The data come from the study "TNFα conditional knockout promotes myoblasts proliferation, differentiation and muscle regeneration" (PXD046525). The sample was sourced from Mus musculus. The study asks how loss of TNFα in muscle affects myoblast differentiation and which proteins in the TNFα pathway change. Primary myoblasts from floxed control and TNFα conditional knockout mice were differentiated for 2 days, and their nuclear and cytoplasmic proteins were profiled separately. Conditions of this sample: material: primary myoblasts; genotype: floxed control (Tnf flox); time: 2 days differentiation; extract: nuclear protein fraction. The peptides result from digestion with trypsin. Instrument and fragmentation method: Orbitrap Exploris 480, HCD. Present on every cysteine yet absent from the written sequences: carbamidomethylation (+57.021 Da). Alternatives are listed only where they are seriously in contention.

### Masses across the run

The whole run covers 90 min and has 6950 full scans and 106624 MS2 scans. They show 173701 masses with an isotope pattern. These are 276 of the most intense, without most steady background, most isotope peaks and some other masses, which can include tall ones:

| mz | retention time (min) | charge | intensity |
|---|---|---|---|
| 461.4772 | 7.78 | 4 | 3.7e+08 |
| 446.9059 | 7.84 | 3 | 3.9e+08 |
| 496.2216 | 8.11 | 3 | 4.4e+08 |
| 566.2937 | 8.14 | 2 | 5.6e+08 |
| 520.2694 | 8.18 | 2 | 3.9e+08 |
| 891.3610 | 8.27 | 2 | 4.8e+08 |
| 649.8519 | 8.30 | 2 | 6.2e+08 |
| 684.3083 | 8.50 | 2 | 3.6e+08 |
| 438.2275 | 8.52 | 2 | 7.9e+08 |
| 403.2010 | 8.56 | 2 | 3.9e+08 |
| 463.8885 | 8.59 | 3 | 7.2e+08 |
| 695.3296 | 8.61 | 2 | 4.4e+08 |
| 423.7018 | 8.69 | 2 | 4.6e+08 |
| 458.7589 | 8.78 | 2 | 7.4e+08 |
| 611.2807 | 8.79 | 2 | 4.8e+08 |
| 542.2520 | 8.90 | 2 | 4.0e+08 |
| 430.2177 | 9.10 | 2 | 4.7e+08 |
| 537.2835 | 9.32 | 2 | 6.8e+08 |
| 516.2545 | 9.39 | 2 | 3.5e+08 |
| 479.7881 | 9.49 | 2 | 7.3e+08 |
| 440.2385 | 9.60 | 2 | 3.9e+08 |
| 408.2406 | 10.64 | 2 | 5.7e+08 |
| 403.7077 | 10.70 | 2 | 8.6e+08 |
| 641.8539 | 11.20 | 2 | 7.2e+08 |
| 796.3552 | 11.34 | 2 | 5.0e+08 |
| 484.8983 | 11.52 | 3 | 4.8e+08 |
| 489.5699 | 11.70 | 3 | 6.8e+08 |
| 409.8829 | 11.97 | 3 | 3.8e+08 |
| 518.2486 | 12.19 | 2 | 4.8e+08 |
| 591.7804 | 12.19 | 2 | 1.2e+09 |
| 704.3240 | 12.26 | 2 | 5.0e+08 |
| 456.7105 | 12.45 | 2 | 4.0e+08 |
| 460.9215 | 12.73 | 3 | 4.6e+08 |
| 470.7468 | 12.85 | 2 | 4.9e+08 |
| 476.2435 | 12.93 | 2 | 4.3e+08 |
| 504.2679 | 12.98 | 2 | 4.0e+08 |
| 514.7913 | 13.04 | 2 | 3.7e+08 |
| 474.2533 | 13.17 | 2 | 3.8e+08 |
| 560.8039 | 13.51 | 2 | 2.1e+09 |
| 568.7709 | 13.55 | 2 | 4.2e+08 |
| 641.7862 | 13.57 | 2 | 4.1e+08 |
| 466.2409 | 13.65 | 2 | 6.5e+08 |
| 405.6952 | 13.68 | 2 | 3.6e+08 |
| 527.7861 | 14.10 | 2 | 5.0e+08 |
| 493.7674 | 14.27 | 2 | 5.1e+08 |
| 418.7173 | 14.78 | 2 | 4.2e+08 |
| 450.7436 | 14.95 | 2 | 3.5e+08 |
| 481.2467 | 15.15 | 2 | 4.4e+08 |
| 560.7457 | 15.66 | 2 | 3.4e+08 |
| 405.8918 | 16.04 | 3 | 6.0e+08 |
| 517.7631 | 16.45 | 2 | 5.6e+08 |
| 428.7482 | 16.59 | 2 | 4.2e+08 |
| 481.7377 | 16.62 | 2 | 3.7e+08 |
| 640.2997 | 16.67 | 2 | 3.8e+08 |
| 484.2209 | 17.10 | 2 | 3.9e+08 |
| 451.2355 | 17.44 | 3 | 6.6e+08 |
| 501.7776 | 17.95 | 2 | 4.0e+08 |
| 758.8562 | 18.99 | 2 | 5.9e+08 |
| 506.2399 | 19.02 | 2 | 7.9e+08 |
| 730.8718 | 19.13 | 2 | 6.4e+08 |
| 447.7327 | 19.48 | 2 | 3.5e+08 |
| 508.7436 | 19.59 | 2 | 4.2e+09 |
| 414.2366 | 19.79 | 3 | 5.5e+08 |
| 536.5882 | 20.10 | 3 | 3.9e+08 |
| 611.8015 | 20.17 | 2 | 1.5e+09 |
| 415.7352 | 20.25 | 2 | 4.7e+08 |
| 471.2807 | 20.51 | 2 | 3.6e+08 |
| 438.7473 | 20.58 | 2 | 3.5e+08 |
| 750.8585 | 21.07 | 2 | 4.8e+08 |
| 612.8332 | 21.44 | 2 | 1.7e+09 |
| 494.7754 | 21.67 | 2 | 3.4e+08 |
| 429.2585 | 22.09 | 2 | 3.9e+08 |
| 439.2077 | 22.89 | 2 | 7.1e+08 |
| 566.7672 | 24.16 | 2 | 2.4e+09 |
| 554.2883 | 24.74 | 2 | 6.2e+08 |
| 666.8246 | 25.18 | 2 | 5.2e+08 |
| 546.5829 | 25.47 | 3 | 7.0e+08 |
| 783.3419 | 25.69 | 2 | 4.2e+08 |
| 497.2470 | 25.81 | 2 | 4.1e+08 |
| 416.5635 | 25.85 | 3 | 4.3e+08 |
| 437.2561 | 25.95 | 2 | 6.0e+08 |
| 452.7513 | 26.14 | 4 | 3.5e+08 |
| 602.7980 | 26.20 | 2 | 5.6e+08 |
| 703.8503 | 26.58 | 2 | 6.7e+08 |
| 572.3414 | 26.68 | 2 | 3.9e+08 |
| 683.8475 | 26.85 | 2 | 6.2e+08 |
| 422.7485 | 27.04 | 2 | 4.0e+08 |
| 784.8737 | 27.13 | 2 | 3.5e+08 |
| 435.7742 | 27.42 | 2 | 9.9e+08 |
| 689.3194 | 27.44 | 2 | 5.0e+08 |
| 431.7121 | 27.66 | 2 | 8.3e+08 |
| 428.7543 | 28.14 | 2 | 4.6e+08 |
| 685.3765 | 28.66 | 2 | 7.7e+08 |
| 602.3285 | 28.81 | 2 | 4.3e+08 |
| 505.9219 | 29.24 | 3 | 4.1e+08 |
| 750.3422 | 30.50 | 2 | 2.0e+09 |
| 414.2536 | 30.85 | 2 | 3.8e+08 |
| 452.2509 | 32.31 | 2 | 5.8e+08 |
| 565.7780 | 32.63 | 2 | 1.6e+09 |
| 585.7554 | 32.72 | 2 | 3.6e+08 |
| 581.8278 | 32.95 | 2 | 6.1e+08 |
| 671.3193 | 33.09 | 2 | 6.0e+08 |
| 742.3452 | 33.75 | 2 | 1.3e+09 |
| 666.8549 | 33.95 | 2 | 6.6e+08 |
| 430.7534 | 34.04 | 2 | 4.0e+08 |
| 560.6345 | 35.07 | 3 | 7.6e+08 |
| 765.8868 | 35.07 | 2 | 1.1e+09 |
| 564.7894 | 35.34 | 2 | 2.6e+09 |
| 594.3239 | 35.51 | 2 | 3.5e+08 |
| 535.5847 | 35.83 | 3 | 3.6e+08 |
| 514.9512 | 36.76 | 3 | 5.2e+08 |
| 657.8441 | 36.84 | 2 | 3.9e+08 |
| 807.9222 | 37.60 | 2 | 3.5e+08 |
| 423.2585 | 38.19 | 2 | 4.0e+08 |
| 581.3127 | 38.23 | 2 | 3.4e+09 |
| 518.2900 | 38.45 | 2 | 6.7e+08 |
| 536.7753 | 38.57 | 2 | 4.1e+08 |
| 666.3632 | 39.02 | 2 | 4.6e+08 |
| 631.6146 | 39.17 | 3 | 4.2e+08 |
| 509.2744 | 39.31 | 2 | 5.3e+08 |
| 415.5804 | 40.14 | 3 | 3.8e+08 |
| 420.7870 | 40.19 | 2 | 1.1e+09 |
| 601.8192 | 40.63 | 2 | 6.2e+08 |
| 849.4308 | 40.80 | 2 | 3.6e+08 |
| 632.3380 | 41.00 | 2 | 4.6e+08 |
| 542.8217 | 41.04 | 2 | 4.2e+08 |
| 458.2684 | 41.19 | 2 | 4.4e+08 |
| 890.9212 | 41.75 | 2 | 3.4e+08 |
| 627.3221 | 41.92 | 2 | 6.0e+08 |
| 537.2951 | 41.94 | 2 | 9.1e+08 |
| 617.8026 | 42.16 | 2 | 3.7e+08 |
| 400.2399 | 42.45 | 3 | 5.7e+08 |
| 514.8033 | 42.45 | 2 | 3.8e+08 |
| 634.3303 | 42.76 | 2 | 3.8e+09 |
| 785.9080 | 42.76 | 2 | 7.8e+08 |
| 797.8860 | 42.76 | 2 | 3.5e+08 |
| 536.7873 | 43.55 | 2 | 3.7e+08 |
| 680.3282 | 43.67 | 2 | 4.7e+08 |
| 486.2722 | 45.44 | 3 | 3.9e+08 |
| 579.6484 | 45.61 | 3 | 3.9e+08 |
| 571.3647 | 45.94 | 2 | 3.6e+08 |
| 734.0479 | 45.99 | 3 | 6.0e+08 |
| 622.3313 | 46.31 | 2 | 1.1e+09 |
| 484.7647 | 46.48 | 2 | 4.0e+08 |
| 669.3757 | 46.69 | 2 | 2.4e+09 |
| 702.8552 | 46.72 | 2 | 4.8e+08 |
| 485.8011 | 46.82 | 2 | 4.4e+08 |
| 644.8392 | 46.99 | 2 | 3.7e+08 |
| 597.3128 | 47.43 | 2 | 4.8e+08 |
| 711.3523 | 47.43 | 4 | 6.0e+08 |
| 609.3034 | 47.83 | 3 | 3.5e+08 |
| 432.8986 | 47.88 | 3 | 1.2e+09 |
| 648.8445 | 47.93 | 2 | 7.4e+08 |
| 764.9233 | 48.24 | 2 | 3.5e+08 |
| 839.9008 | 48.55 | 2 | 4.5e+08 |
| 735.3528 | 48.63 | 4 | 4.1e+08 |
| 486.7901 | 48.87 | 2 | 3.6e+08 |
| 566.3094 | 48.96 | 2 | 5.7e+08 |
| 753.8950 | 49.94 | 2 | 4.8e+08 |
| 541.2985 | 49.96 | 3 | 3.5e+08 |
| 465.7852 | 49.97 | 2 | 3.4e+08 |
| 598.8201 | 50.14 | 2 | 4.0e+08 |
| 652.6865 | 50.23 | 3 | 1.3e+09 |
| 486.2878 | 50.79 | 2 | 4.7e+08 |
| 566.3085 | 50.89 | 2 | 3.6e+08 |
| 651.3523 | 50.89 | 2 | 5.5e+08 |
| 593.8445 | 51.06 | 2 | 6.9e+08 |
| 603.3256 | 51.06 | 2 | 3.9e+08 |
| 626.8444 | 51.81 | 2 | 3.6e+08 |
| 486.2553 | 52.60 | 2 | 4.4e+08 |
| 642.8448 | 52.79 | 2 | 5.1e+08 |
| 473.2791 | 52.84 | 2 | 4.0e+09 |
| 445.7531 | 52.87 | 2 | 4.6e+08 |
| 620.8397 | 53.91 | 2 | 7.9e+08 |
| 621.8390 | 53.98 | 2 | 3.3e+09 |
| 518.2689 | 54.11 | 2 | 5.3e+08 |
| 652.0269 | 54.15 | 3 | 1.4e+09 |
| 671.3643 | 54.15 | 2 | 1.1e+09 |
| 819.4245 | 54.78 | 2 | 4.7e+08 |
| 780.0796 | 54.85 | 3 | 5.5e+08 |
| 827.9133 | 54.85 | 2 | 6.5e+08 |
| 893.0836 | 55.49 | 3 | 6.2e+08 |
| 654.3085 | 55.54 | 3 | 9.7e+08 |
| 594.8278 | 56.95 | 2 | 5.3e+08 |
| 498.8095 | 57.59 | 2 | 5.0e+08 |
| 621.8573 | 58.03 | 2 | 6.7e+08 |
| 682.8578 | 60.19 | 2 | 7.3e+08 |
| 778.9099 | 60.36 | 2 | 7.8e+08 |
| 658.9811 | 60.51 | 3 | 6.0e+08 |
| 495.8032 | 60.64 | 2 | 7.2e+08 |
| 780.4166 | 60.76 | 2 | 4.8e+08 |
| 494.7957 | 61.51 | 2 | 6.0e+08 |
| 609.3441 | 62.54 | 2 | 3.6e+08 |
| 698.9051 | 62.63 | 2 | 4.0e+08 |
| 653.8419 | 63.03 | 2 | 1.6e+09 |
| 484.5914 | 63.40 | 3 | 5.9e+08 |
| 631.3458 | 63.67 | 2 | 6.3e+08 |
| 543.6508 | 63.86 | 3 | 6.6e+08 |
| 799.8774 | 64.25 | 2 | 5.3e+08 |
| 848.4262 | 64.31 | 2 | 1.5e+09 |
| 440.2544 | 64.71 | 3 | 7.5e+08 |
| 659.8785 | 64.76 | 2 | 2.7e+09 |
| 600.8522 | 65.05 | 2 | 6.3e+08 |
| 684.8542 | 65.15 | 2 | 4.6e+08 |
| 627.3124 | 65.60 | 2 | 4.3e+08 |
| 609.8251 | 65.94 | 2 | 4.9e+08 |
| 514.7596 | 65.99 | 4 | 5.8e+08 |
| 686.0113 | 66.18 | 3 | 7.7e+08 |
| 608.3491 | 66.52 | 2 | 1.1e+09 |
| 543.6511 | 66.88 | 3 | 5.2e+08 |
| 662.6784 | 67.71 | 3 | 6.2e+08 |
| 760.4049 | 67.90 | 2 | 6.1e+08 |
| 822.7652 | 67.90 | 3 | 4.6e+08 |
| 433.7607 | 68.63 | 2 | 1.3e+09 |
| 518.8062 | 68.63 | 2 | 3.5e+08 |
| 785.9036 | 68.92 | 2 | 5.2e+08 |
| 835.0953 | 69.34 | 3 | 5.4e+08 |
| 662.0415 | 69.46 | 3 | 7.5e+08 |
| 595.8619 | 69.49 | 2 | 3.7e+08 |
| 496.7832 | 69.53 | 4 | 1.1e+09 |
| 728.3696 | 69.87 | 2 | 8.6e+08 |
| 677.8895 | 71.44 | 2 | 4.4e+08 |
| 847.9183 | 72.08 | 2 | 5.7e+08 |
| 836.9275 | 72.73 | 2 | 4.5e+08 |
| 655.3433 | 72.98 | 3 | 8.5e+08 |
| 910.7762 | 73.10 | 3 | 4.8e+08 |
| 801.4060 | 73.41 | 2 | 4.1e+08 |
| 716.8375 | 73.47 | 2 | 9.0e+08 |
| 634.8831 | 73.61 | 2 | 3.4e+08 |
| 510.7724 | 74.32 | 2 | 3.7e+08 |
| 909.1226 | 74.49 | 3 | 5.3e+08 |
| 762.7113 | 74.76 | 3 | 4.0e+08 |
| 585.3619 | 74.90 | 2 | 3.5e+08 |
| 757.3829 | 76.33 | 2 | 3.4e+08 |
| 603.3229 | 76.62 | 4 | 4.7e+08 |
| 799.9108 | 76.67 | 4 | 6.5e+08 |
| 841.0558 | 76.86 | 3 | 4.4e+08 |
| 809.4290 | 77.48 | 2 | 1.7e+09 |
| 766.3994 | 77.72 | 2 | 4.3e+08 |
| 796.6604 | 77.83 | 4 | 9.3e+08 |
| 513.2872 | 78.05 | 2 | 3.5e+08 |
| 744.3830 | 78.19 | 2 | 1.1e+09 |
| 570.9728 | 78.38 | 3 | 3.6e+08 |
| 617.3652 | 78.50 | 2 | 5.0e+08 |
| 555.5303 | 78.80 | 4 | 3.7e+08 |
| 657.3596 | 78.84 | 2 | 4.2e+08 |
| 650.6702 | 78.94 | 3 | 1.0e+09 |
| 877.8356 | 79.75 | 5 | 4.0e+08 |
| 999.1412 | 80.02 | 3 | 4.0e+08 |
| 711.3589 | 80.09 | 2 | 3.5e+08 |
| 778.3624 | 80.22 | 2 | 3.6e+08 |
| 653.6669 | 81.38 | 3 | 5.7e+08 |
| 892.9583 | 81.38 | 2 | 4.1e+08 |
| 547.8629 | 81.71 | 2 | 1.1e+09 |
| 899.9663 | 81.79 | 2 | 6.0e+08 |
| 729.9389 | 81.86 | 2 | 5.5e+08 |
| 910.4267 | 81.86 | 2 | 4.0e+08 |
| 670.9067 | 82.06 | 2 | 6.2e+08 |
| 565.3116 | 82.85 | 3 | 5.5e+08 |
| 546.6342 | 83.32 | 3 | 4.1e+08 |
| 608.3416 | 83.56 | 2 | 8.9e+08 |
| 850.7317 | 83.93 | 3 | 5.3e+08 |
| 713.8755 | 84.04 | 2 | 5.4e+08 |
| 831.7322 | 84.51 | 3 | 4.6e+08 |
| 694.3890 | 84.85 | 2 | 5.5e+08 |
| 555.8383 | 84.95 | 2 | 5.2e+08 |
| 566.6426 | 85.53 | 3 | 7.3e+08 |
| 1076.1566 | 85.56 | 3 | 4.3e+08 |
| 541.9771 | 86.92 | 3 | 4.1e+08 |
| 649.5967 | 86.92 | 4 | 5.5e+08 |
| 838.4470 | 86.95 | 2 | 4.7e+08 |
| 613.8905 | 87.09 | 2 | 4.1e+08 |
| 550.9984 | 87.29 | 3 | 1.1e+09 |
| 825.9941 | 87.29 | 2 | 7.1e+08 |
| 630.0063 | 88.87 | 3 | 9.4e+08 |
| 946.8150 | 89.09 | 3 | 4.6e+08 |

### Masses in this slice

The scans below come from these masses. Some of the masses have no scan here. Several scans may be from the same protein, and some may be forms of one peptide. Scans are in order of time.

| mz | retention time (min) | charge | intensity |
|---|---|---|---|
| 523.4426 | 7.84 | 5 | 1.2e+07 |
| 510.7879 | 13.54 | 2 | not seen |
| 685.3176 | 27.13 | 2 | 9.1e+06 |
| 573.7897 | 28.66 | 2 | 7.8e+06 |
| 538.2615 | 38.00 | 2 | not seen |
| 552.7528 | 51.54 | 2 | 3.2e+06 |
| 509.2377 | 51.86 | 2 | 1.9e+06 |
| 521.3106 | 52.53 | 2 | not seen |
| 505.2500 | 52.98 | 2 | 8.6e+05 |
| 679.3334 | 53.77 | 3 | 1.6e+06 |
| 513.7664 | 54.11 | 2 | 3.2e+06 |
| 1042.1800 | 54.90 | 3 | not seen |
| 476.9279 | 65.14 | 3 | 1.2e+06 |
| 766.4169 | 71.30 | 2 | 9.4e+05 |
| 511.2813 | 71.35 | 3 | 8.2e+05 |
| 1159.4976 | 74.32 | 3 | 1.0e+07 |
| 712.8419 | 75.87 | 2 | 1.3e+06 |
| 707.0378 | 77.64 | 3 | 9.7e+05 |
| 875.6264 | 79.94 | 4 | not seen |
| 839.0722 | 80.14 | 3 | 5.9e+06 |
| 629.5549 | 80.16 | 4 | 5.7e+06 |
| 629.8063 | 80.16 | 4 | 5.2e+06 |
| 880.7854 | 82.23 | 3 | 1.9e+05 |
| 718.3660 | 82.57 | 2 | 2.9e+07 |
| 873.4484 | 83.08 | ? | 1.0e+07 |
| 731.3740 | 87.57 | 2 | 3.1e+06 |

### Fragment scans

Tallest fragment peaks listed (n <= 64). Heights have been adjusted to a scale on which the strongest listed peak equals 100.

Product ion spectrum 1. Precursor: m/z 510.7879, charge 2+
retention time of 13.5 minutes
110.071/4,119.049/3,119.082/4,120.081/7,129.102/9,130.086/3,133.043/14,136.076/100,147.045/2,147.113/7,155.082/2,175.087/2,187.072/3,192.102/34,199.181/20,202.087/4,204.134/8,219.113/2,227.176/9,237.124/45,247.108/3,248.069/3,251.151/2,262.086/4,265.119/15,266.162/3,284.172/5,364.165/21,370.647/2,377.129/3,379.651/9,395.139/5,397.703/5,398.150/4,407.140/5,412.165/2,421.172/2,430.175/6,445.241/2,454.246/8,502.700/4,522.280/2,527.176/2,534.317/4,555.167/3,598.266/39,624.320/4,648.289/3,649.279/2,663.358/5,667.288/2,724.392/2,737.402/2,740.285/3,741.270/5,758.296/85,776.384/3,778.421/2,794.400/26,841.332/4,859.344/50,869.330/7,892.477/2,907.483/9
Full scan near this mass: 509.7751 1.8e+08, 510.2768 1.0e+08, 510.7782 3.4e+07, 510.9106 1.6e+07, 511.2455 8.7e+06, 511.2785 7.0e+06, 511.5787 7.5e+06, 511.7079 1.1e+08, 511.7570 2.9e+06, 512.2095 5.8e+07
Suggested sequence: ILMEHIHK
Confidence: 0.99
Source protein: Large ribosomal subunit protein eL19 (Rpl19, P84099)
Peak assignments:
  110.071 immonium H
  129.102 y1-18
  130.086 y1-17
  147.113 y1
  199.181 a2
  227.176 b2
  266.162 y2-18
  284.172 y2
  397.703 y6^2+
  445.241 y7-18^2+
  454.246 y7^2+
  534.317 y4
  624.320 b5
  663.358 y5
  737.402 b6
  776.384 y6-18
  794.400 y6
  907.483 y7
Probably mixed in: YTCSFCGK, charge 2, m/z 511.71; its peaks: y2 204.134, b2 265.119, y3 364.165, y5 598.266, y6 758.296, y7 859.344

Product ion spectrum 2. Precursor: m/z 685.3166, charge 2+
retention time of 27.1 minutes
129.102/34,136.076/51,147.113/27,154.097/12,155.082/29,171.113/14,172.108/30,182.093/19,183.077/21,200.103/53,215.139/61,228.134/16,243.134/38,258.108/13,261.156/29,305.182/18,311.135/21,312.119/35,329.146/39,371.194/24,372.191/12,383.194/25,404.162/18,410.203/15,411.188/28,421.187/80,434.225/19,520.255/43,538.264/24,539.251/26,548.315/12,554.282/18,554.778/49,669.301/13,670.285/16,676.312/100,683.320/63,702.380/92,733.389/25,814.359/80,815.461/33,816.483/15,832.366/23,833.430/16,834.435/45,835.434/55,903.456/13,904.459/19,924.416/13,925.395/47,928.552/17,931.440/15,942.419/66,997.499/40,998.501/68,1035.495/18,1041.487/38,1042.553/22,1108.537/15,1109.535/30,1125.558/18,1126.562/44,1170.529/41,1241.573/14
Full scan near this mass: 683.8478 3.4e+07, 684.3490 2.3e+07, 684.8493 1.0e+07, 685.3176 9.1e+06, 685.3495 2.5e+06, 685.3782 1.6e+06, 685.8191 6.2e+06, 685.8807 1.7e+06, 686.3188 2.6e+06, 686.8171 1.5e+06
Suggested sequence: QAEVQMYVCNK
Confidence: 0.99
Source protein: Procollagen galactosyltransferase 1 (Colgalt1, Q8K297)
Peak assignments:
  129.102 y1-18
  136.076 immonium Y
  147.113 y1
  172.108 a2
  182.093 b2-18
  183.077 b2-17
  200.103 b2
  228.134 int. VQ
  261.156 y2
  311.135 b3-18
  312.119 b3-17
  329.146 b3
  404.162 y3-17
  410.203 b4-18
  411.188 b4-17
  421.187 y3
  520.255 y4
  538.264 b5-18
  539.251 b5-17
  669.301 b6-18
  670.285 b6-17
  676.312 parent-18^2+
  683.320 y5
  814.359 y6
  832.366 b7-18
  925.395 y7-17
  931.440 b8-18
  942.419 y7
  1041.487 y8
  1170.529 y9
  1241.573 y10

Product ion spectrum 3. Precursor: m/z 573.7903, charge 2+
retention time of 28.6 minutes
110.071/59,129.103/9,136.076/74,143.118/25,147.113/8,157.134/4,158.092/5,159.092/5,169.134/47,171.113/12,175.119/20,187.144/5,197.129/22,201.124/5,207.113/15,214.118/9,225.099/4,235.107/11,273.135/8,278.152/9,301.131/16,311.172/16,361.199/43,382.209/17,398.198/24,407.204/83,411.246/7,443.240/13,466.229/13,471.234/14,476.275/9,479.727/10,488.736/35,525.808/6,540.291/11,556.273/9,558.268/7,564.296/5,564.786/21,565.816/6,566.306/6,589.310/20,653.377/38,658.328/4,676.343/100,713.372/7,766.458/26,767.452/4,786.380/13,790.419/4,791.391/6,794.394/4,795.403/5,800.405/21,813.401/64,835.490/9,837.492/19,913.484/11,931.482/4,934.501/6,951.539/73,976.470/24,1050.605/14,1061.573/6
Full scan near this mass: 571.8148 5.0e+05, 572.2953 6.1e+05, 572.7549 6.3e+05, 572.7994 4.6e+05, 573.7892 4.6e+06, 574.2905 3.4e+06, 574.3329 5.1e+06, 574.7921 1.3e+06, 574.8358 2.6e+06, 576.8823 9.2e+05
Suggested sequence: GLYHSVEWR
Confidence: 0.99
Source protein: Procollagen galactosyltransferase 1 (Colgalt1, Q8K297)
Peak assignments:
  110.071 immonium H
  136.076 immonium Y
  143.118 a2
  158.092 y1-17
  159.092 immonium W
  171.113 b2
  175.119 y1
  225.099 int. HS
  273.135 int. YH-28
  301.131 int. YH
  361.199 y2
  398.198 y6-18^2+
  407.204 y6^2+
  443.240 a4
  471.234 b4
  479.727 y7-18^2+
  488.736 y7^2+
  558.268 b5
  564.786 parent-18^2+
  589.310 y4
  658.328 y5-18
  676.343 y5
  786.380 b7
  813.401 y6
  976.470 y7

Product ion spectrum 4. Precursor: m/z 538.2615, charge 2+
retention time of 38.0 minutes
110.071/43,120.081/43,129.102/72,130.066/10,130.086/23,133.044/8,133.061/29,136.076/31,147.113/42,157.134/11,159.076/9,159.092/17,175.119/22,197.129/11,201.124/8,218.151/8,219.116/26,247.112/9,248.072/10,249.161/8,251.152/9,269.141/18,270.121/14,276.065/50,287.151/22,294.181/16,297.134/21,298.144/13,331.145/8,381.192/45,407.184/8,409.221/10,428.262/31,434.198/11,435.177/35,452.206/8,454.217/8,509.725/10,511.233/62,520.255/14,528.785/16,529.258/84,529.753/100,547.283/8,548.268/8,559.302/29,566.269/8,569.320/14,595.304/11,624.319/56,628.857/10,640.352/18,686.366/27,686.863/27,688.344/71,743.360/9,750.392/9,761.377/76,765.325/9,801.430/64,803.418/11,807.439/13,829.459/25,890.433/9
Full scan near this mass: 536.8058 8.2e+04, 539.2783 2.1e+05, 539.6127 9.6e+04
Suggested sequence: QWHLGCFK
Confidence: 0.99
Source protein: Actin-binding LIM protein 1 (Ablim1, Q8K4G5)
Peak assignments:
  110.071 immonium H
  120.081 immonium F
  129.102 y1-18
  130.086 y1-17
  133.044 immonium C(cam)
  147.113 y1
  159.092 immonium W
  251.152 int. HL
  287.151 a2
  294.181 y2
  297.134 b2-18
  331.145 int. LGC
  381.192 y6^2+
  434.198 b3-18
  435.177 b3-17
  452.206 b3
  454.217 y3
  511.233 y4
  529.258 parent-18^2+
  529.753 parent-17^2+
  547.283 b4-18
  548.268 b4-17
  624.319 y5
  761.377 y6

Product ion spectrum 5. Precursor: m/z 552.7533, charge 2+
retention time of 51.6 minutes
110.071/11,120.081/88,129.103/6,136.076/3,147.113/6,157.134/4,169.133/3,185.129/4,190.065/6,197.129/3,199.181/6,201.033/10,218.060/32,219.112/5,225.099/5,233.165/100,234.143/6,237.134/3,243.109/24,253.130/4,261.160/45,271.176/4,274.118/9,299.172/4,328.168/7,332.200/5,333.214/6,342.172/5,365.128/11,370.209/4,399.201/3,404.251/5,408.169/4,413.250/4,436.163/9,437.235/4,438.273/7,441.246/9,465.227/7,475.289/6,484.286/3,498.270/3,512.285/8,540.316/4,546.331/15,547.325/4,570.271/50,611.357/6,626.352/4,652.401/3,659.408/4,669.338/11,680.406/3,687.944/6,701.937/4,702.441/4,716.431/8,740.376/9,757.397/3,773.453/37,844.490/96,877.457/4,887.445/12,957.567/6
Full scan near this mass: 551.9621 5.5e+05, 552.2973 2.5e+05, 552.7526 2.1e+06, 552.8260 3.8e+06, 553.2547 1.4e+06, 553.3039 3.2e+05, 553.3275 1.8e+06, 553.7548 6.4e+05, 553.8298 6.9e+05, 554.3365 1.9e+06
Suggested sequence: GCFAVPMVHS
Confidence: 0.99
Source protein: Procollagen galactosyltransferase 1 (Colgalt1, Q8K297)
Peak assignments:
  110.071 immonium H
  120.081 immonium F
  190.065 a2
  218.060 b2
  225.099 y2-18
  243.109 y2
  328.168 int. VPM
  365.128 b3
  408.169 a4
  436.163 b4
  465.227 int. PMVH
  570.271 y5
  669.338 y6
  740.376 y7
  887.445 y8

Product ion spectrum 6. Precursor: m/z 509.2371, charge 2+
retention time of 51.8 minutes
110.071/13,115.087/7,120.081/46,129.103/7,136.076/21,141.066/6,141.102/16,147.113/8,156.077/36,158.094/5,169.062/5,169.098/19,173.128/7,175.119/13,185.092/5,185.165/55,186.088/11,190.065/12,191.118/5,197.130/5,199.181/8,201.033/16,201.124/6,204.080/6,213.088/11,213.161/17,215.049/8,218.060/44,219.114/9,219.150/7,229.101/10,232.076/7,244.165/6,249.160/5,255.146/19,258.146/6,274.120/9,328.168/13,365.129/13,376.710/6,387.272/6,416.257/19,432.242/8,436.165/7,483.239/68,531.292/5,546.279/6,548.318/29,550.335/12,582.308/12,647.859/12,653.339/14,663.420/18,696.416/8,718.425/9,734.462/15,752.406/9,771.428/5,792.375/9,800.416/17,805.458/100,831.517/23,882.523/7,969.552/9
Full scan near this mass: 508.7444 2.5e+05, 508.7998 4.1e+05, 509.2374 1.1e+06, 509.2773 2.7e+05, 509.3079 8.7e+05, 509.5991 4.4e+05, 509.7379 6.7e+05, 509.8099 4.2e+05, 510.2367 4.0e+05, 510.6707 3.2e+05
Compared with scan 5, this peptide measures about 87.03 Da lighter. The peaks in common include scan 5's b2, b3 and b4. Shifted by that mass: that scan's y2 to 156.077 (y1 here), y5 to 483.239 (y4 here), y6 to 582.308 (y5 here), y7 to 653.339 (y6 here), y8 to 800.416 (y7 here).
Suggested sequence: GCFAVPMVH
Confidence: 0.99
Source protein: Procollagen galactosyltransferase 1 (Colgalt1, Q8K297)
Peak assignments:
  110.071 immonium H
  120.081 immonium F
  156.077 y1
  190.065 a2
  218.060 b2
  255.146 y2
  328.168 int. VPM
  365.129 b3
  436.165 b4
  483.239 y4
  582.308 y5
  653.339 y6
  800.416 y7

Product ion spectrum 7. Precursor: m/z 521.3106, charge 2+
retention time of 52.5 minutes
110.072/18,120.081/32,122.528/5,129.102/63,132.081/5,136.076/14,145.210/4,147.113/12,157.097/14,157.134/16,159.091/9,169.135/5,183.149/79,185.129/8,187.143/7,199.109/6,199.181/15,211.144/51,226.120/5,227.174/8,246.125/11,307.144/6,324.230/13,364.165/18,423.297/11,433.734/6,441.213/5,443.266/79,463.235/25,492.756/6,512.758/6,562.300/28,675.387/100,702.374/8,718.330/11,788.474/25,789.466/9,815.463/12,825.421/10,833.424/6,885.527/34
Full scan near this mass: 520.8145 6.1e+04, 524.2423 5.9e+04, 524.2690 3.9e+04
Suggested sequence: GVPIIVVGCK
Confidence: 0.99
Source protein: Rho-related GTP-binding protein RhoD (Rhod, P97348)
Peak assignments:
  129.102 a2
  147.113 y1
  157.097 b2
  183.149 int. PI-28
  199.181 int. II-28
  211.144 int. PI
  227.174 int. II
  307.144 y2
  324.230 int. PII
  364.165 y3
  423.297 int. VPII
  443.266 y8^2+
  463.235 y4
  562.300 y5
  675.387 y6
  788.474 y7
  885.527 y8

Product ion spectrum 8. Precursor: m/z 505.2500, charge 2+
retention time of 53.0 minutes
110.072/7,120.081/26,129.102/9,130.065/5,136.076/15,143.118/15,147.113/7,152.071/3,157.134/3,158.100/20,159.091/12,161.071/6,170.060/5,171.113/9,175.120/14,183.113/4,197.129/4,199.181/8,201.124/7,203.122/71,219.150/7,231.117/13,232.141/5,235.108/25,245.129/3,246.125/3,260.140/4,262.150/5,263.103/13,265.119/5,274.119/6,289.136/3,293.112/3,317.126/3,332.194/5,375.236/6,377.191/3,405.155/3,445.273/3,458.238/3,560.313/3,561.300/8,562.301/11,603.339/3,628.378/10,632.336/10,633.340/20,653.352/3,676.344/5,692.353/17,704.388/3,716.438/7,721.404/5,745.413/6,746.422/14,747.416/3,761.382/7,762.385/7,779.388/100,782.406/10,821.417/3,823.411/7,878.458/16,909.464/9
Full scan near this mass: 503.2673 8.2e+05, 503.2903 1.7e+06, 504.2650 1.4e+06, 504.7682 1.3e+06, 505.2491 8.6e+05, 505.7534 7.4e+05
Suggested sequence: MVSWMISR
Confidence: 0.90
Source protein: Receptor expression-enhancing protein 3 (Reep3, Q99KK1)
Peak assignments:
  159.091 immonium W
  175.120 y1
  203.122 a2
  231.117 b2
  262.150 y2
  375.236 y3
  692.353 y5
  761.382 y6-18
  779.388 y6
  878.458 y7

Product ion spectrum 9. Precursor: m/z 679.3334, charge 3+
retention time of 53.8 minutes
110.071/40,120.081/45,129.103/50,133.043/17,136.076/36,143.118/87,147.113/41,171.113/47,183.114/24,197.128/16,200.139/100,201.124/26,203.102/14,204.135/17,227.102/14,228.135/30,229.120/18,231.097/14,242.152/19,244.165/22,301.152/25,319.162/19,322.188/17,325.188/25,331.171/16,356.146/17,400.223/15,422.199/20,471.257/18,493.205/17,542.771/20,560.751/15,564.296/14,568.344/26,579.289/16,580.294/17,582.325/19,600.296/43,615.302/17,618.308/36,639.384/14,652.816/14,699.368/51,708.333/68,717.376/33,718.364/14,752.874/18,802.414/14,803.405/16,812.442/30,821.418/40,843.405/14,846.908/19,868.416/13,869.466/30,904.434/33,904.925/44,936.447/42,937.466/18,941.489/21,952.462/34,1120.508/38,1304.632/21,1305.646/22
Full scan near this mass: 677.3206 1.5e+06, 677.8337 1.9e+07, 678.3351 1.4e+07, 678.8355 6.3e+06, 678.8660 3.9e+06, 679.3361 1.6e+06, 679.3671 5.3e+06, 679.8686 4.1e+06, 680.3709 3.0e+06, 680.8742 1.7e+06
Suggested sequence: not identified

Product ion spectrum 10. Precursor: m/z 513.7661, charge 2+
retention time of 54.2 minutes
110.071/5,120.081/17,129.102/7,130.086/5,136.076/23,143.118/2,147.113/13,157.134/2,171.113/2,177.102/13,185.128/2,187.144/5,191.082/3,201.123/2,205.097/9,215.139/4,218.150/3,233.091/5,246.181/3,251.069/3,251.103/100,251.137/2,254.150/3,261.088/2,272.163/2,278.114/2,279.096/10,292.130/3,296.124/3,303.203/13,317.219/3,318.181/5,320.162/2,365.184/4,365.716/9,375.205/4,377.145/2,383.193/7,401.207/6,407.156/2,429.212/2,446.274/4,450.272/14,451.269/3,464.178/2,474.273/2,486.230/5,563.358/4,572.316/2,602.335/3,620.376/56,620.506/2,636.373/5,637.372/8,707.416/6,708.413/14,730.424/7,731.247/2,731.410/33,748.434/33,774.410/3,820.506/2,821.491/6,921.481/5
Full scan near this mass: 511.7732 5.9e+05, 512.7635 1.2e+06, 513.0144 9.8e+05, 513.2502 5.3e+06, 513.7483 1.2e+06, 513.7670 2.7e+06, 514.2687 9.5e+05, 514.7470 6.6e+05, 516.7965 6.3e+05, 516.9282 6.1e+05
Suggested sequence: DYQGLFGVK
Confidence: 0.99
Source protein: Actin-binding LIM protein 1 (Ablim1, Q8K4G5)
Peak assignments:
  120.081 immonium F
  129.102 y1-18
  130.086 y1-17
  136.076 immonium Y
  143.118 int. GL-28
  147.113 y1
  171.113 int. GL
  177.102 int. FG-28
  205.097 int. FG
  246.181 y2
  251.103 a2
  261.088 b2-18
  279.096 b2
  292.130 int. YQ
  303.203 y3
  318.181 int. GLF
  375.205 int. GLFG
  407.156 b3
  450.272 y4
  464.178 b4
  563.358 y5
  620.376 y6
  731.410 y7-17
  748.434 y7

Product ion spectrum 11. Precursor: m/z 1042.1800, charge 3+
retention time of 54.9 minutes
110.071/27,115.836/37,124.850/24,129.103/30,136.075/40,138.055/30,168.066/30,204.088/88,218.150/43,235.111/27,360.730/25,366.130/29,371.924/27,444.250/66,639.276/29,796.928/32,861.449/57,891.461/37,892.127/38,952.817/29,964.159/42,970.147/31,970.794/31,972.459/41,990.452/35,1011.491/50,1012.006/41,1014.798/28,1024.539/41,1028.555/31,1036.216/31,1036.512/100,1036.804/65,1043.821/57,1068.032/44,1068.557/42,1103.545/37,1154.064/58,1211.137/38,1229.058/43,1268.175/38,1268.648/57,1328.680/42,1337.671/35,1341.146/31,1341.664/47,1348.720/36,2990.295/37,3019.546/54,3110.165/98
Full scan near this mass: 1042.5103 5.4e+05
Suggested sequence: SFSMHDLTAIQGDEPVGHRPYQTLPEAK
Confidence: 0.90
Source protein: Receptor expression-enhancing protein 3 (Reep3, Q99KK1)
Peak assignments:
  110.071 immonium H
  129.103 y1-18
  136.075 immonium Y
  218.150 y2
  235.111 b2
  444.250 y4
  796.928 y14^2+
  861.449 y15^2+
  990.452 b9
  1011.491 y18^2+
  1028.555 y9-18
  1036.512 parent-17^3+
  1068.032 y19^2+
  1103.545 y20^2+
  1341.146 b24^2+

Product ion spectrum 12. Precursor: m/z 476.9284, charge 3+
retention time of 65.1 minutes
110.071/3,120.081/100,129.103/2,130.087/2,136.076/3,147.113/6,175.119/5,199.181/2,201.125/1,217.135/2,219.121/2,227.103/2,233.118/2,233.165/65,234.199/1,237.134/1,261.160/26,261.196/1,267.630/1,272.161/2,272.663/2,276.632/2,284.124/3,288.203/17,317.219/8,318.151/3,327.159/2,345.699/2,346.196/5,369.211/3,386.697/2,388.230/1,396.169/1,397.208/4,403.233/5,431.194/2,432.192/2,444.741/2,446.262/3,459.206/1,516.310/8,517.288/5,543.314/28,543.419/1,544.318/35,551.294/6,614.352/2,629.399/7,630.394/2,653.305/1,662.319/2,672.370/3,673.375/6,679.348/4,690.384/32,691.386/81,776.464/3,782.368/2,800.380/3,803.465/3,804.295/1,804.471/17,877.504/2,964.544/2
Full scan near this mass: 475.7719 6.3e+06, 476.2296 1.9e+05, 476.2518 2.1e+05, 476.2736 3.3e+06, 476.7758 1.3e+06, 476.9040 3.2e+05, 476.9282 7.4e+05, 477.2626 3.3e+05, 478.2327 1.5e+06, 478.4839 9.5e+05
Suggested sequence: PMVHSTFLIDLR
Confidence: 0.98
Source protein: Procollagen galactosyltransferase 1 (Colgalt1, Q8K297) (or a close relative)
Peak assignments:
  110.071 immonium H
  120.081 immonium F
  175.119 y1
  233.118 b4^2+
  267.630 b5-18^2+
  276.632 b5^2+
  288.203 y2
  318.151 b6-18^2+
  327.159 b6^2+
  403.233 y3
  516.310 y4
  629.399 y5
  653.305 b6
  776.464 y6
  782.368 b7-18
  800.380 b7
  877.504 y7
  964.544 y8

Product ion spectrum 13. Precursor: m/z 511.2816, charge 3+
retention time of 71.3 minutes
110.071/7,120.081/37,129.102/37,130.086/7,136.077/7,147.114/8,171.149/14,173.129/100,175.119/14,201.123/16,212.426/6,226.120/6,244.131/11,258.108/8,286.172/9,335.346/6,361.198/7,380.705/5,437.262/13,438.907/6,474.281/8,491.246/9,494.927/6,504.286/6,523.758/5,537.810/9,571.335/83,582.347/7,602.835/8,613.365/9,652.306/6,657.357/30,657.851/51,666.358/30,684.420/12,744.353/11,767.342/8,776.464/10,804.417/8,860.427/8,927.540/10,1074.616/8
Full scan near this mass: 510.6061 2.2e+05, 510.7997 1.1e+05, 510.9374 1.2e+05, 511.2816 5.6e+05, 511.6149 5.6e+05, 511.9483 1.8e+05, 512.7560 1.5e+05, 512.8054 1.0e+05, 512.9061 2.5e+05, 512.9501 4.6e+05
Suggested sequence: SIQEFDKLPLWR
Confidence: 0.99
Source protein: Actin-binding LIM protein 1 (Ablim1, Q8K4G5)
Peak assignments:
  120.081 immonium F
  173.129 a2
  175.119 y1
  201.123 b2
  244.131 int. DK
  258.108 int. QE
  286.172 y4^2+
  361.198 y2
  474.281 y3
  537.810 y8^2+
  571.335 y4
  657.357 y10-18^2+
  657.851 y10-17^2+
  666.358 y10^2+
  684.420 y5
  927.540 y7
  1074.616 y8

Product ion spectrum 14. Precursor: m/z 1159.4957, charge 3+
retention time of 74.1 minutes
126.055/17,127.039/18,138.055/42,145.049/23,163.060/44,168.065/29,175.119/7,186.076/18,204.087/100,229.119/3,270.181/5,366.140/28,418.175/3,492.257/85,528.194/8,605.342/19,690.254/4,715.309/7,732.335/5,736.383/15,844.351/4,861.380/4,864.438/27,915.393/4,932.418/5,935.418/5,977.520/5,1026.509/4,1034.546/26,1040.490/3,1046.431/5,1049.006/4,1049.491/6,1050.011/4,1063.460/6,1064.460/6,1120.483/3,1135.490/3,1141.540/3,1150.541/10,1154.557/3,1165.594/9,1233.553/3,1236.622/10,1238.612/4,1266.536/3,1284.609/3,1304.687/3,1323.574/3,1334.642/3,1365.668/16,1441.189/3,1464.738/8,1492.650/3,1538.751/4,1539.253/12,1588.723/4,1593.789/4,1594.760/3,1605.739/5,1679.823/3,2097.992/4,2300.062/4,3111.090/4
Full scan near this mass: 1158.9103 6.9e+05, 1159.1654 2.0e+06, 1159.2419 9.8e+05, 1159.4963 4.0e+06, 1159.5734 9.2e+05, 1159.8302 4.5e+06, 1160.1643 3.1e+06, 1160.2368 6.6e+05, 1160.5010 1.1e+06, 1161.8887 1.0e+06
Suggested sequence: AMN[Glycan:HexNAc2Hex6]TSQVEAMGIQMLPGYR selected as M+1
Confidence: 0.90
Source protein: Procollagen galactosyltransferase 1 (Colgalt1, Q8K297)
Peak assignments:
  138.055 ox HexNAc fragment
  168.065 ox HexNAc-2H2O
  175.119 y1
  186.076 ox HexNAc-H2O
  204.087 ox HexNAc
  229.119 int. VE
  366.140 ox HexHexNAc
  418.175 b4
  492.257 y4
  528.194 ox Hex2HexNAc
  605.342 y5
  715.309 b7-17
  732.335 b7
  736.383 y6
  844.351 b8-17
  861.380 b8
  864.438 y7
  915.393 b9-17
  932.418 b9
  977.520 y8
  1034.546 y9
  1046.431 b10-17
  1049.006 Y0^2+
  1063.460 b10
  1064.460 b10 13C
  1120.483 b11
  1150.541 Y1^2+
  1165.594 y10
  1233.553 b12
  1236.622 y11
  1365.668 y12
  1464.738 y13
  1492.650 b14
  1588.723 b15-17
  1605.739 b15
  1679.823 y15
  2300.062 Y1

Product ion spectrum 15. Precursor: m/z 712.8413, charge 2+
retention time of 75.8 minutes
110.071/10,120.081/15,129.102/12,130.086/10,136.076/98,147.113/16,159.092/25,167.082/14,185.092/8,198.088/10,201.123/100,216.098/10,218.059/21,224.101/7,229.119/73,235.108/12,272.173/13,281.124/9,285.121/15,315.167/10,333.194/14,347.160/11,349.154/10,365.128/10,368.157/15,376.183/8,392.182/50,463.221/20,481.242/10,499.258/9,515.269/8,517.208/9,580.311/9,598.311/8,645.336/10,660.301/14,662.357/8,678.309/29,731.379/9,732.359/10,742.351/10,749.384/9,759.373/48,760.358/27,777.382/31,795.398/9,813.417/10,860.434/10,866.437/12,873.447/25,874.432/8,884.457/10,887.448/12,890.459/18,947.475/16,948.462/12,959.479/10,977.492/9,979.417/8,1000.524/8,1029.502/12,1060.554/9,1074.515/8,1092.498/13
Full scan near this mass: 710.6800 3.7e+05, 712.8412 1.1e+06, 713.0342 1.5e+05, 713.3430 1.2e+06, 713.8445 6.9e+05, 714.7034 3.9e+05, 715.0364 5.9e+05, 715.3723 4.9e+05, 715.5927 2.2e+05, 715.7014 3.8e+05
Suggested sequence: GCFLSHYNIWK
Confidence: 0.90
Source protein: Procollagen galactosyltransferase 1 (Colgalt1, Q8K297)
Peak assignments:
  110.071 immonium H
  120.081 immonium F
  129.102 y1-18
  130.086 y1-17
  136.076 immonium Y
  147.113 y1
  159.092 immonium W
  218.059 b2
  333.194 y2
  365.128 b3
  860.434 y6
  947.475 y7
  979.417 b8
  1060.554 y8
  1092.498 b9

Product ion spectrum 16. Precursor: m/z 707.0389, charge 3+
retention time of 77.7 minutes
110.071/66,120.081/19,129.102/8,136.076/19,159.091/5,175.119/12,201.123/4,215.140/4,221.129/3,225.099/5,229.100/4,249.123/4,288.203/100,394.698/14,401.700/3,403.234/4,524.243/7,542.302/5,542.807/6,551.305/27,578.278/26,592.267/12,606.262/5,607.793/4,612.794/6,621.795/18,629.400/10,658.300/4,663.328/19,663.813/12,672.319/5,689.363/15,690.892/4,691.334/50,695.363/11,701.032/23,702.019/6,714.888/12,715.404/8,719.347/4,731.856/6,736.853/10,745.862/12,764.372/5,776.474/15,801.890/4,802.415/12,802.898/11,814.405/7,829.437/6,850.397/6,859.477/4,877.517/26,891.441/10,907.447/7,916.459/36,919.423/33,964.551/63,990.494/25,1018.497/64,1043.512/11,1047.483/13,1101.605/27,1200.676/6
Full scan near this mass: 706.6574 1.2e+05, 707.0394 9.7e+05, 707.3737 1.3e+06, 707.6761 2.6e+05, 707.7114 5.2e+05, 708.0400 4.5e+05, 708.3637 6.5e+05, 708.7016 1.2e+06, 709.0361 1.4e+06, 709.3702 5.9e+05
Relative to scan 12, the neutral mass is about 690.33 Da heavier. Shared peaks include scan 12's y1, y2, y3, y5, y6, y7 and y8. Moved by the same mass, divided by the ion's charge: that scan's b4^2+ to 578.278 (b10^2+ here), b5^2+ to 621.795 (b11^2+ here), b6^2+ to 672.319 (b12^2+ here).
Suggested sequence: RGCFAVPMVHSTFLIDLR
Confidence: 0.99
Source protein: Procollagen galactosyltransferase 1 (Colgalt1, Q8K297)
Peak assignments:
  110.071 immonium H
  120.081 immonium F
  175.119 y1
  221.129 int. TF-28
  225.099 int. HS
  229.100 int. PM
  249.123 int. TF
  288.203 y2
  394.698 b7^2+
  403.234 y3
  542.302 y9-18^2+
  542.807 y9-18^2+ 13C
  551.305 y9^2+
  578.278 b10^2+
  592.267 b5
  612.794 b11-18^2+
  621.795 b11^2+
  629.400 y5
  663.813 b12-17^2+
  672.319 b12^2+
  691.334 b6
  701.032 parent-18^3+
  714.888 y12^2+
  736.853 b13-18^2+
  745.862 b13^2+
  776.474 y6
  877.517 y7
  907.447 b16-18^2+
  916.459 b16^2+
  919.423 b8
  964.551 y8
  1018.497 b9
  1101.605 y9
  1200.676 y10

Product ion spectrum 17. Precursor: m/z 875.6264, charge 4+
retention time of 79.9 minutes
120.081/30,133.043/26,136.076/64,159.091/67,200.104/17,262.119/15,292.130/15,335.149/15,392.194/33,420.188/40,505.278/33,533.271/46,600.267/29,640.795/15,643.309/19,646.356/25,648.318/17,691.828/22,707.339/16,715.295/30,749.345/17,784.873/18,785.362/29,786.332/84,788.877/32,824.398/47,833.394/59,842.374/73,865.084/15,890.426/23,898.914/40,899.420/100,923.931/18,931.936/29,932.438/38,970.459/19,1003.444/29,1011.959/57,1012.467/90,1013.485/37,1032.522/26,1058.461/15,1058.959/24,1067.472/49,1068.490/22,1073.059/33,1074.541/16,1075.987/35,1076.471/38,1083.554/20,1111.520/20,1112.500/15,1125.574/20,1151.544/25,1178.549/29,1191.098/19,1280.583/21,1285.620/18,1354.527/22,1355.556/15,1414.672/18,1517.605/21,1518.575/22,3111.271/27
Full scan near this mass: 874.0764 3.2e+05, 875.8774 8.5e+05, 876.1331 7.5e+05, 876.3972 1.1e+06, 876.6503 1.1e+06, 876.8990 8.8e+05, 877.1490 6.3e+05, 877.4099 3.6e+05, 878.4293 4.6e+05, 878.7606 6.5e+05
Suggested sequence: VHFDGWSSCYDYWIDADSPDIHPVGWCSK
Confidence: 0.90
Source protein: Lethal(3)malignant brain tumor-like protein 3 (L3mbtl3, Q8BLB7)
Peak assignments:
  120.081 immonium F
  133.043 immonium C(cam)
  136.076 immonium Y
  159.091 immonium W
  533.271 y9-18^2+
  648.318 y11^2+
  691.828 y12^2+
  749.345 y13^2+
  784.873 y14^2+
  833.394 y7
  842.374 y15^2+
  898.914 y16^2+
  970.459 y8
  1083.554 y9
  1354.527 b11
  1517.605 b12

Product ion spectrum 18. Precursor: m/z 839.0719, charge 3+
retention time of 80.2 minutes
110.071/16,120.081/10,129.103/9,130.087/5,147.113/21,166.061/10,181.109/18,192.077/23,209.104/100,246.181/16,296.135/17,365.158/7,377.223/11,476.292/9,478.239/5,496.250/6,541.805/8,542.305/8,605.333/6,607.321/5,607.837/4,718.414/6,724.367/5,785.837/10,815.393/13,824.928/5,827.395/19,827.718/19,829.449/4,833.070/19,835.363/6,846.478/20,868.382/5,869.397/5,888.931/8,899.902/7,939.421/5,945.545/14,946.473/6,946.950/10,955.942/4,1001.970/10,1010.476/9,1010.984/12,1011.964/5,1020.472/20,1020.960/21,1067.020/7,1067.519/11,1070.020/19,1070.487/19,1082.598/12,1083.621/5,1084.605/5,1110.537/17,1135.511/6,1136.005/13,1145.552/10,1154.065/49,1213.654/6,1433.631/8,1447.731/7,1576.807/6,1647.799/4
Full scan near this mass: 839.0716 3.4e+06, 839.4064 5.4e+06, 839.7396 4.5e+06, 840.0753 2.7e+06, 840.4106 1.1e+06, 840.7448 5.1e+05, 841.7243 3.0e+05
Suggested sequence: AHSSLQDEAESFMHVQLEVMVK
Confidence: 0.99
Source protein: Procollagen galactosyltransferase 1 (Colgalt1, Q8K297)
Peak assignments:
  110.071 immonium H
  120.081 immonium F
  129.103 y1-18
  130.087 y1-17
  147.113 y1
  181.109 a2
  209.104 b2
  246.181 y2
  296.135 b3
  365.158 b4-18
  377.223 y3
  476.292 y4
  478.239 b5-18
  496.250 b5
  541.805 y9^2+
  542.305 y9^2+ 13C
  605.333 y5
  607.321 y10^2+
  718.414 y6
  724.367 y12^2+
  785.837 b14^2+
  815.393 y21^3+
  829.449 y7-17
  833.070 parent-18^3+
  835.363 b15^2+
  846.478 y7
  868.382 b8
  888.931 y15^2+
  939.421 b9
  945.545 y8
  946.950 b17-18^2+
  955.942 b17^2+
  1001.970 y17-17^2+
  1010.476 y17^2+
  1010.984 y17^2+ 13C
  1011.964 b18-17^2+
  1020.472 b18^2+
  1067.020 y18^2+
  1067.519 y18^2+ 13C
  1082.598 y9
  1110.537 y19^2+
  1135.511 b20^2+
  1136.005 b20^2+ 13C
  1145.552 y20-17^2+
  1154.065 y20^2+
  1213.654 y10
  1447.731 y12
  1576.807 y13
  1647.799 y14

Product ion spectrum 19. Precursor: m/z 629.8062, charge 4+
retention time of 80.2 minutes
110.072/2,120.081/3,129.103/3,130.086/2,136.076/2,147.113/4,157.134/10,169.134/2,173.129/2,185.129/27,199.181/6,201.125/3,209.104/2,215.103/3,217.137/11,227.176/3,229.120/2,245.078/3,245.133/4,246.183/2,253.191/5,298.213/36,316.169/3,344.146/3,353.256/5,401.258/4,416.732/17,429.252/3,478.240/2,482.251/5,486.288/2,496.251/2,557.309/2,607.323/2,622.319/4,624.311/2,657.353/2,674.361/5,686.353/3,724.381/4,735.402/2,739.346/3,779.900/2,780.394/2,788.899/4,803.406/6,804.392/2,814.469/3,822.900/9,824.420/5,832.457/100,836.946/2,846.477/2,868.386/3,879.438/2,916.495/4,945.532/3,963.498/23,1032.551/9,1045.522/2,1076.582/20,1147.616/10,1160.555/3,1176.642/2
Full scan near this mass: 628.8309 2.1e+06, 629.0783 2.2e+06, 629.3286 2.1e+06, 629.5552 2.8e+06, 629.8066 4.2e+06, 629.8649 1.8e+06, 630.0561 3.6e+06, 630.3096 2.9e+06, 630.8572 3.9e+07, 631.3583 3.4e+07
Suggested sequence: AHSSLQDEAESFMHVQLEVMVK selected as M+1
Confidence: 0.90
Source protein: Procollagen galactosyltransferase 1 (Colgalt1, Q8K297)
Peak assignments:
  110.072 immonium H
  120.081 immonium F
  129.103 y1-18
  130.086 y1-17
  147.113 y1
  209.104 b2
  246.183 y2
  478.240 b5-18
  496.251 b5
  607.323 y10^2+
  624.311 b6
  724.381 y12^2+
  739.346 b7
  779.900 y13-18^2+
  780.394 y13-17^2+
  788.899 y13^2+
  824.420 y14^2+
  846.477 y7
  868.386 b8
  945.532 y8

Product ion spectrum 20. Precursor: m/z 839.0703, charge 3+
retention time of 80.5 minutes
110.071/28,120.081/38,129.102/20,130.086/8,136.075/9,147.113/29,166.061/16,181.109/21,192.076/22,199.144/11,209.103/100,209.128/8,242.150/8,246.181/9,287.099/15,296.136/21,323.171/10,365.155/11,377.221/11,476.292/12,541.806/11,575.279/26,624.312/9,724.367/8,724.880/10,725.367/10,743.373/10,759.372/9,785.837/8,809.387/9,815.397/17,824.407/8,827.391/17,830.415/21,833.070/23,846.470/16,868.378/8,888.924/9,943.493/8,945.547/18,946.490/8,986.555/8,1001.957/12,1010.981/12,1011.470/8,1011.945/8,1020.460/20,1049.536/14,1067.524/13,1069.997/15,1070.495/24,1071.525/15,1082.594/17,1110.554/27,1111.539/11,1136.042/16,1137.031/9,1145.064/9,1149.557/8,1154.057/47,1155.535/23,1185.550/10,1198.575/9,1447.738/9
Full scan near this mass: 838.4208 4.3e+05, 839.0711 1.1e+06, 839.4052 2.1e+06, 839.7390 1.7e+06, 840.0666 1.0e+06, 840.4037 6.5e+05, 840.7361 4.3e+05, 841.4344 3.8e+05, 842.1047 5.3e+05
The same precursor as scan 18 and at about the same time. Recurring here: that scan's y8, y9, y9^2+, y12, y12^2+, y15^2+, y19^2+ and y20^2+.
Suggested sequence: AHSSLQDEAESFMHVQLEVMVK
Confidence: 0.99
Source protein: Procollagen galactosyltransferase 1 (Colgalt1, Q8K297)
Peak assignments:
  110.071 immonium H
  120.081 immonium F
  129.102 y1-18
  130.086 y1-17
  147.113 y1
  181.109 a2
  209.103 b2
  242.150 int. LQ
  246.181 y2
  296.136 b3
  365.155 b4-18
  377.221 y3
  476.292 y4
  541.806 y9^2+
  624.312 b6
  724.367 y12^2+
  785.837 b14^2+
  815.397 y14-18^2+
  824.407 y14^2+
  833.070 parent-18^3+
  846.470 y7
  868.378 b8
  888.924 y15^2+
  945.547 y8
  1001.957 y17-17^2+
  1011.470 b18-18^2+
  1011.945 b18-17^2+
  1020.460 b18^2+
  1069.997 b19^2+
  1070.495 b19^2+ 13C
  1082.594 y9
  1110.554 y19^2+
  1145.064 y20-18^2+
  1154.057 y20^2+
  1447.738 y12

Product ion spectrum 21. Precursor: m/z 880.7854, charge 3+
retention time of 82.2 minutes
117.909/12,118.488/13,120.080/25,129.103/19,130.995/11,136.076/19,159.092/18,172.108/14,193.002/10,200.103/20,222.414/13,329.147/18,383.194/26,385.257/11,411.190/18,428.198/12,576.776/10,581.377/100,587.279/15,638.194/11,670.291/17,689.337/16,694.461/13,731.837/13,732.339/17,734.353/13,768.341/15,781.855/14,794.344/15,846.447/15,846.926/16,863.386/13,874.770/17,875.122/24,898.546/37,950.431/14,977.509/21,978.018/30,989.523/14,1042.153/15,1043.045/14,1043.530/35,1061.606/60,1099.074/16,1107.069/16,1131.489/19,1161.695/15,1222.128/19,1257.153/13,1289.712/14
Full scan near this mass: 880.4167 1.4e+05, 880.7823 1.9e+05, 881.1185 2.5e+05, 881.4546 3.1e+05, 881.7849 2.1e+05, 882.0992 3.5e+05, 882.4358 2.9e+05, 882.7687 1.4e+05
Suggested sequence: QAEVQMYVCNKEVYGFLPVPLR
Confidence: 0.99
Source protein: Procollagen galactosyltransferase 1 (Colgalt1, Q8K297)
Peak assignments:
  120.080 immonium F
  136.076 immonium Y
  172.108 a2
  200.103 b2
  329.147 b3
  385.257 y3
  411.190 b4-17
  581.377 y5
  670.291 b6-17
  694.461 y6
  731.837 b12-18^2+
  732.339 b12-18^2+ 13C
  781.855 b13-17^2+
  846.447 y14^2+
  863.386 b14-17^2+
  874.770 parent-18^3+
  875.122 parent-17^3+
  898.546 y8
  977.509 y16^2+
  978.018 y16^2+ 13C
  1043.045 y17^2+
  1061.606 y9
  1107.069 y18^2+
  1289.712 y11

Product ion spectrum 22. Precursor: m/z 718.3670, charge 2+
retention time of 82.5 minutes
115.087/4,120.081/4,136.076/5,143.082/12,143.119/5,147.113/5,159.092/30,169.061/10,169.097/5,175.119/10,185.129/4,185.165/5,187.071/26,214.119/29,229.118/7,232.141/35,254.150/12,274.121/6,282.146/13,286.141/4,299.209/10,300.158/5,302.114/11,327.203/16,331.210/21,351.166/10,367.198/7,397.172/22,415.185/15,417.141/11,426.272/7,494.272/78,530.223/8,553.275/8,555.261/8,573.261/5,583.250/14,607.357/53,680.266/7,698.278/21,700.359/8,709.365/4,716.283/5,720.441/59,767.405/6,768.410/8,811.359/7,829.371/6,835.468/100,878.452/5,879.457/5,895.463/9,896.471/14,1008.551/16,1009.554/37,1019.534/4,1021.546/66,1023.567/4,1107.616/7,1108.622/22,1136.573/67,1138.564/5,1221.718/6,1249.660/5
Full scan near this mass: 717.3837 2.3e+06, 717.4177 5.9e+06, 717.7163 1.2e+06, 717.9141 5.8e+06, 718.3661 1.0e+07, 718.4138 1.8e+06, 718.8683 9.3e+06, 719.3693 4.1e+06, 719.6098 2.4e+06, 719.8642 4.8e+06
Suggested sequence: EGLDWDLIYVGR
Confidence: 0.99
Source protein: Procollagen galactosyltransferase 1 (Colgalt1, Q8K297)
Peak assignments:
  136.076 immonium Y
  159.092 immonium W
  169.061 b2-18
  175.119 y1
  187.071 b2
  229.118 int. LD
  232.141 y2
  274.121 int. DW-28
  282.146 b3-18
  286.141 int. GLD
  300.158 b3
  302.114 int. DW
  331.210 y3
  397.172 b4-18
  415.185 b4
  417.141 int. DWD
  494.272 y4
  530.223 int. LDWD
  583.250 b5-18
  607.357 y5
  698.278 b6-18
  709.365 parent-18^2+
  716.283 b6
  720.441 y6
  811.359 b7-18
  829.371 b7
  835.468 y7
  1021.546 y8
  1136.573 y9
  1249.660 y10
Probably mixed in: AAALVLQTIWGYK, charge 2, m/z 717.41; its peaks: b2 143.082, y1 147.113, b3 214.119, b4 327.203, y3 367.198, b5 426.272, y4 553.275, y6 767.405, y7 895.463, y8 1008.551, y9 1107.616

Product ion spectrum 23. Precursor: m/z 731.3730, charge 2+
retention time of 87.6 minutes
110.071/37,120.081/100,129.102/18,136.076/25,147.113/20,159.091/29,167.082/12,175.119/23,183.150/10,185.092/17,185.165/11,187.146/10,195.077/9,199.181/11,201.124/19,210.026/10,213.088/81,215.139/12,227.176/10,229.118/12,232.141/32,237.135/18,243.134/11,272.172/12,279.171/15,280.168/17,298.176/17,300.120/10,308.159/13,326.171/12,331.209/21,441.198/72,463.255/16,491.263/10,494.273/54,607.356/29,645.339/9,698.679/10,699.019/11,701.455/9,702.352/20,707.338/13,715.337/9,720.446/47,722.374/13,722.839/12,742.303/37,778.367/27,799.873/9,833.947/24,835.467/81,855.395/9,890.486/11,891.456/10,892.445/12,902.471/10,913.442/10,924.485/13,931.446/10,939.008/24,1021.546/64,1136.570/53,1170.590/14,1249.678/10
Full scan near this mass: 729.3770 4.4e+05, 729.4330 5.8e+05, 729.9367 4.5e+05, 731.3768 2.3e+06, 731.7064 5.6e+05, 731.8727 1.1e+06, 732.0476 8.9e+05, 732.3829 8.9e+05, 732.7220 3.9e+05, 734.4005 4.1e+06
Compared with scan 22, the neutral mass is about 26.01 Da heavier. Recurring here: that scan's y2, y3, y4, y5, y6, y7, y8 and y9. Moved by the same mass: that scan's b2 to 213.088, b3 to 326.171, b4 to 441.198, b6 to 742.303, b7 to 855.395.
Suggested sequence: [Delta:H(2)C(2)]-EGLDWDLIYVGR
Confidence: 0.90
Source protein: Procollagen galactosyltransferase 1 (Colgalt1, Q8K297)
Peak assignments:
  136.076 immonium Y
  159.091 immonium W
  175.119 y1
  185.092 a2
  195.077 b2-18
  199.181 int. LI-28
  201.124 int. LD-28
  213.088 b2
  227.176 int. LI
  229.118 int. LD
  232.141 y2
  298.176 a3
  308.159 b3-18
  326.171 b3
  331.209 y3
  441.198 b4
  494.273 y4
  607.356 y5
  645.339 y11-17^2+
  720.446 y6
  722.374 parent-18^2+
  742.303 b6
  835.467 y7
  855.395 b7
  1021.546 y8
  1136.570 y9

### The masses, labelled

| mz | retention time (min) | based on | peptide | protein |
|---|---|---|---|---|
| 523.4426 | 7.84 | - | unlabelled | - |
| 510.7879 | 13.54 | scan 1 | ILMEHIHK | Rpl19 |
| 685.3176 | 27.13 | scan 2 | QAEVQMYVCNK | Colgalt1 |
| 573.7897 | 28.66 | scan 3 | GLYHSVEWR | Colgalt1 |
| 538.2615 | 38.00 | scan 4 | QWHLGCFK | Ablim1 |
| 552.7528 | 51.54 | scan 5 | GCFAVPMVHS | Colgalt1 |
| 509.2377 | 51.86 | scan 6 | GCFAVPMVH | Colgalt1 |
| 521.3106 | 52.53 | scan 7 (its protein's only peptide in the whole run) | GVPIIVVGCK | Rhod (rests on one peptide) |
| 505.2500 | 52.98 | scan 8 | MVSWMISR | Reep3 |
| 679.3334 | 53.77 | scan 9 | unlabelled | - |
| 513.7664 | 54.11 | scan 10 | DYQGLFGVK | Ablim1 |
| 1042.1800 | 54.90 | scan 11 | SFSMHDLTAIQGDEPVGHRPYQTLPEAK | Reep3 |
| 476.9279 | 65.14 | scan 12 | PMVHSTFLIDLR | Colgalt1 (or a close relative) |
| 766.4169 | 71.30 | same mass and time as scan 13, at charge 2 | SIQEFDKLPLWR | Ablim1 |
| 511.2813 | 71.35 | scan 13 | SIQEFDKLPLWR | Ablim1 |
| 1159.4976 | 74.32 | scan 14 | AMN[Glycan:HexNAc2Hex6]TSQVEAMGIQMLPGYR selected as M+1 | Colgalt1 |
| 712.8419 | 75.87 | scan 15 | GCFLSHYNIWK | Colgalt1 |
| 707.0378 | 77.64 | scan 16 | RGCFAVPMVHSTFLIDLR | Colgalt1 |
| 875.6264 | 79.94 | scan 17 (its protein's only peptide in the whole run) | VHFDGWSSCYDYWIDADSPDIHPVGWCSK | L3mbtl3 (rests on one peptide) |
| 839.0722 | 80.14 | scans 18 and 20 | AHSSLQDEAESFMHVQLEVMVK | Colgalt1 |
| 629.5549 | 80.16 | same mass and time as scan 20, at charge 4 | AHSSLQDEAESFMHVQLEVMVK | Colgalt1 |
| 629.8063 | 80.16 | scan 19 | AHSSLQDEAESFMHVQLEVMVK selected as M+1 | Colgalt1 |
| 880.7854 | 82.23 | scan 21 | QAEVQMYVCNKEVYGFLPVPLR | Colgalt1 |
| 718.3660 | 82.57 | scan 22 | EGLDWDLIYVGR | Colgalt1 |
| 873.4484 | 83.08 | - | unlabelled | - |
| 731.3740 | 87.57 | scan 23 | [Delta:H(2)C(2)]-EGLDWDLIYVGR | Colgalt1 |

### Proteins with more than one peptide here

- Scans 2, 3, 5, 6, 12, 14, 15, 16, 18, 19, 20, 21, 22 and 23: 11 peptides of Procollagen galactosyltransferase 1 (Colgalt1, Q8K297). These scans cover residues 105-113, 221-238, 270-313, 374-392, 406-416 and 453-464 of its 617 residues. 1 of the peptides could also come from a close relative.
- Scans 4, 10 and 13: 3 peptides of Actin-binding LIM protein 1 (Ablim1, Q8K4G5). These scans cover residues 245-252, 276-284 and 839-850 of its 861 residues.
- Scans 8 and 11: 2 peptides of Receptor expression-enhancing protein 3 (Reep3, Q99KK1). These scans cover residues 1-8 and 150-177 of its 254 residues.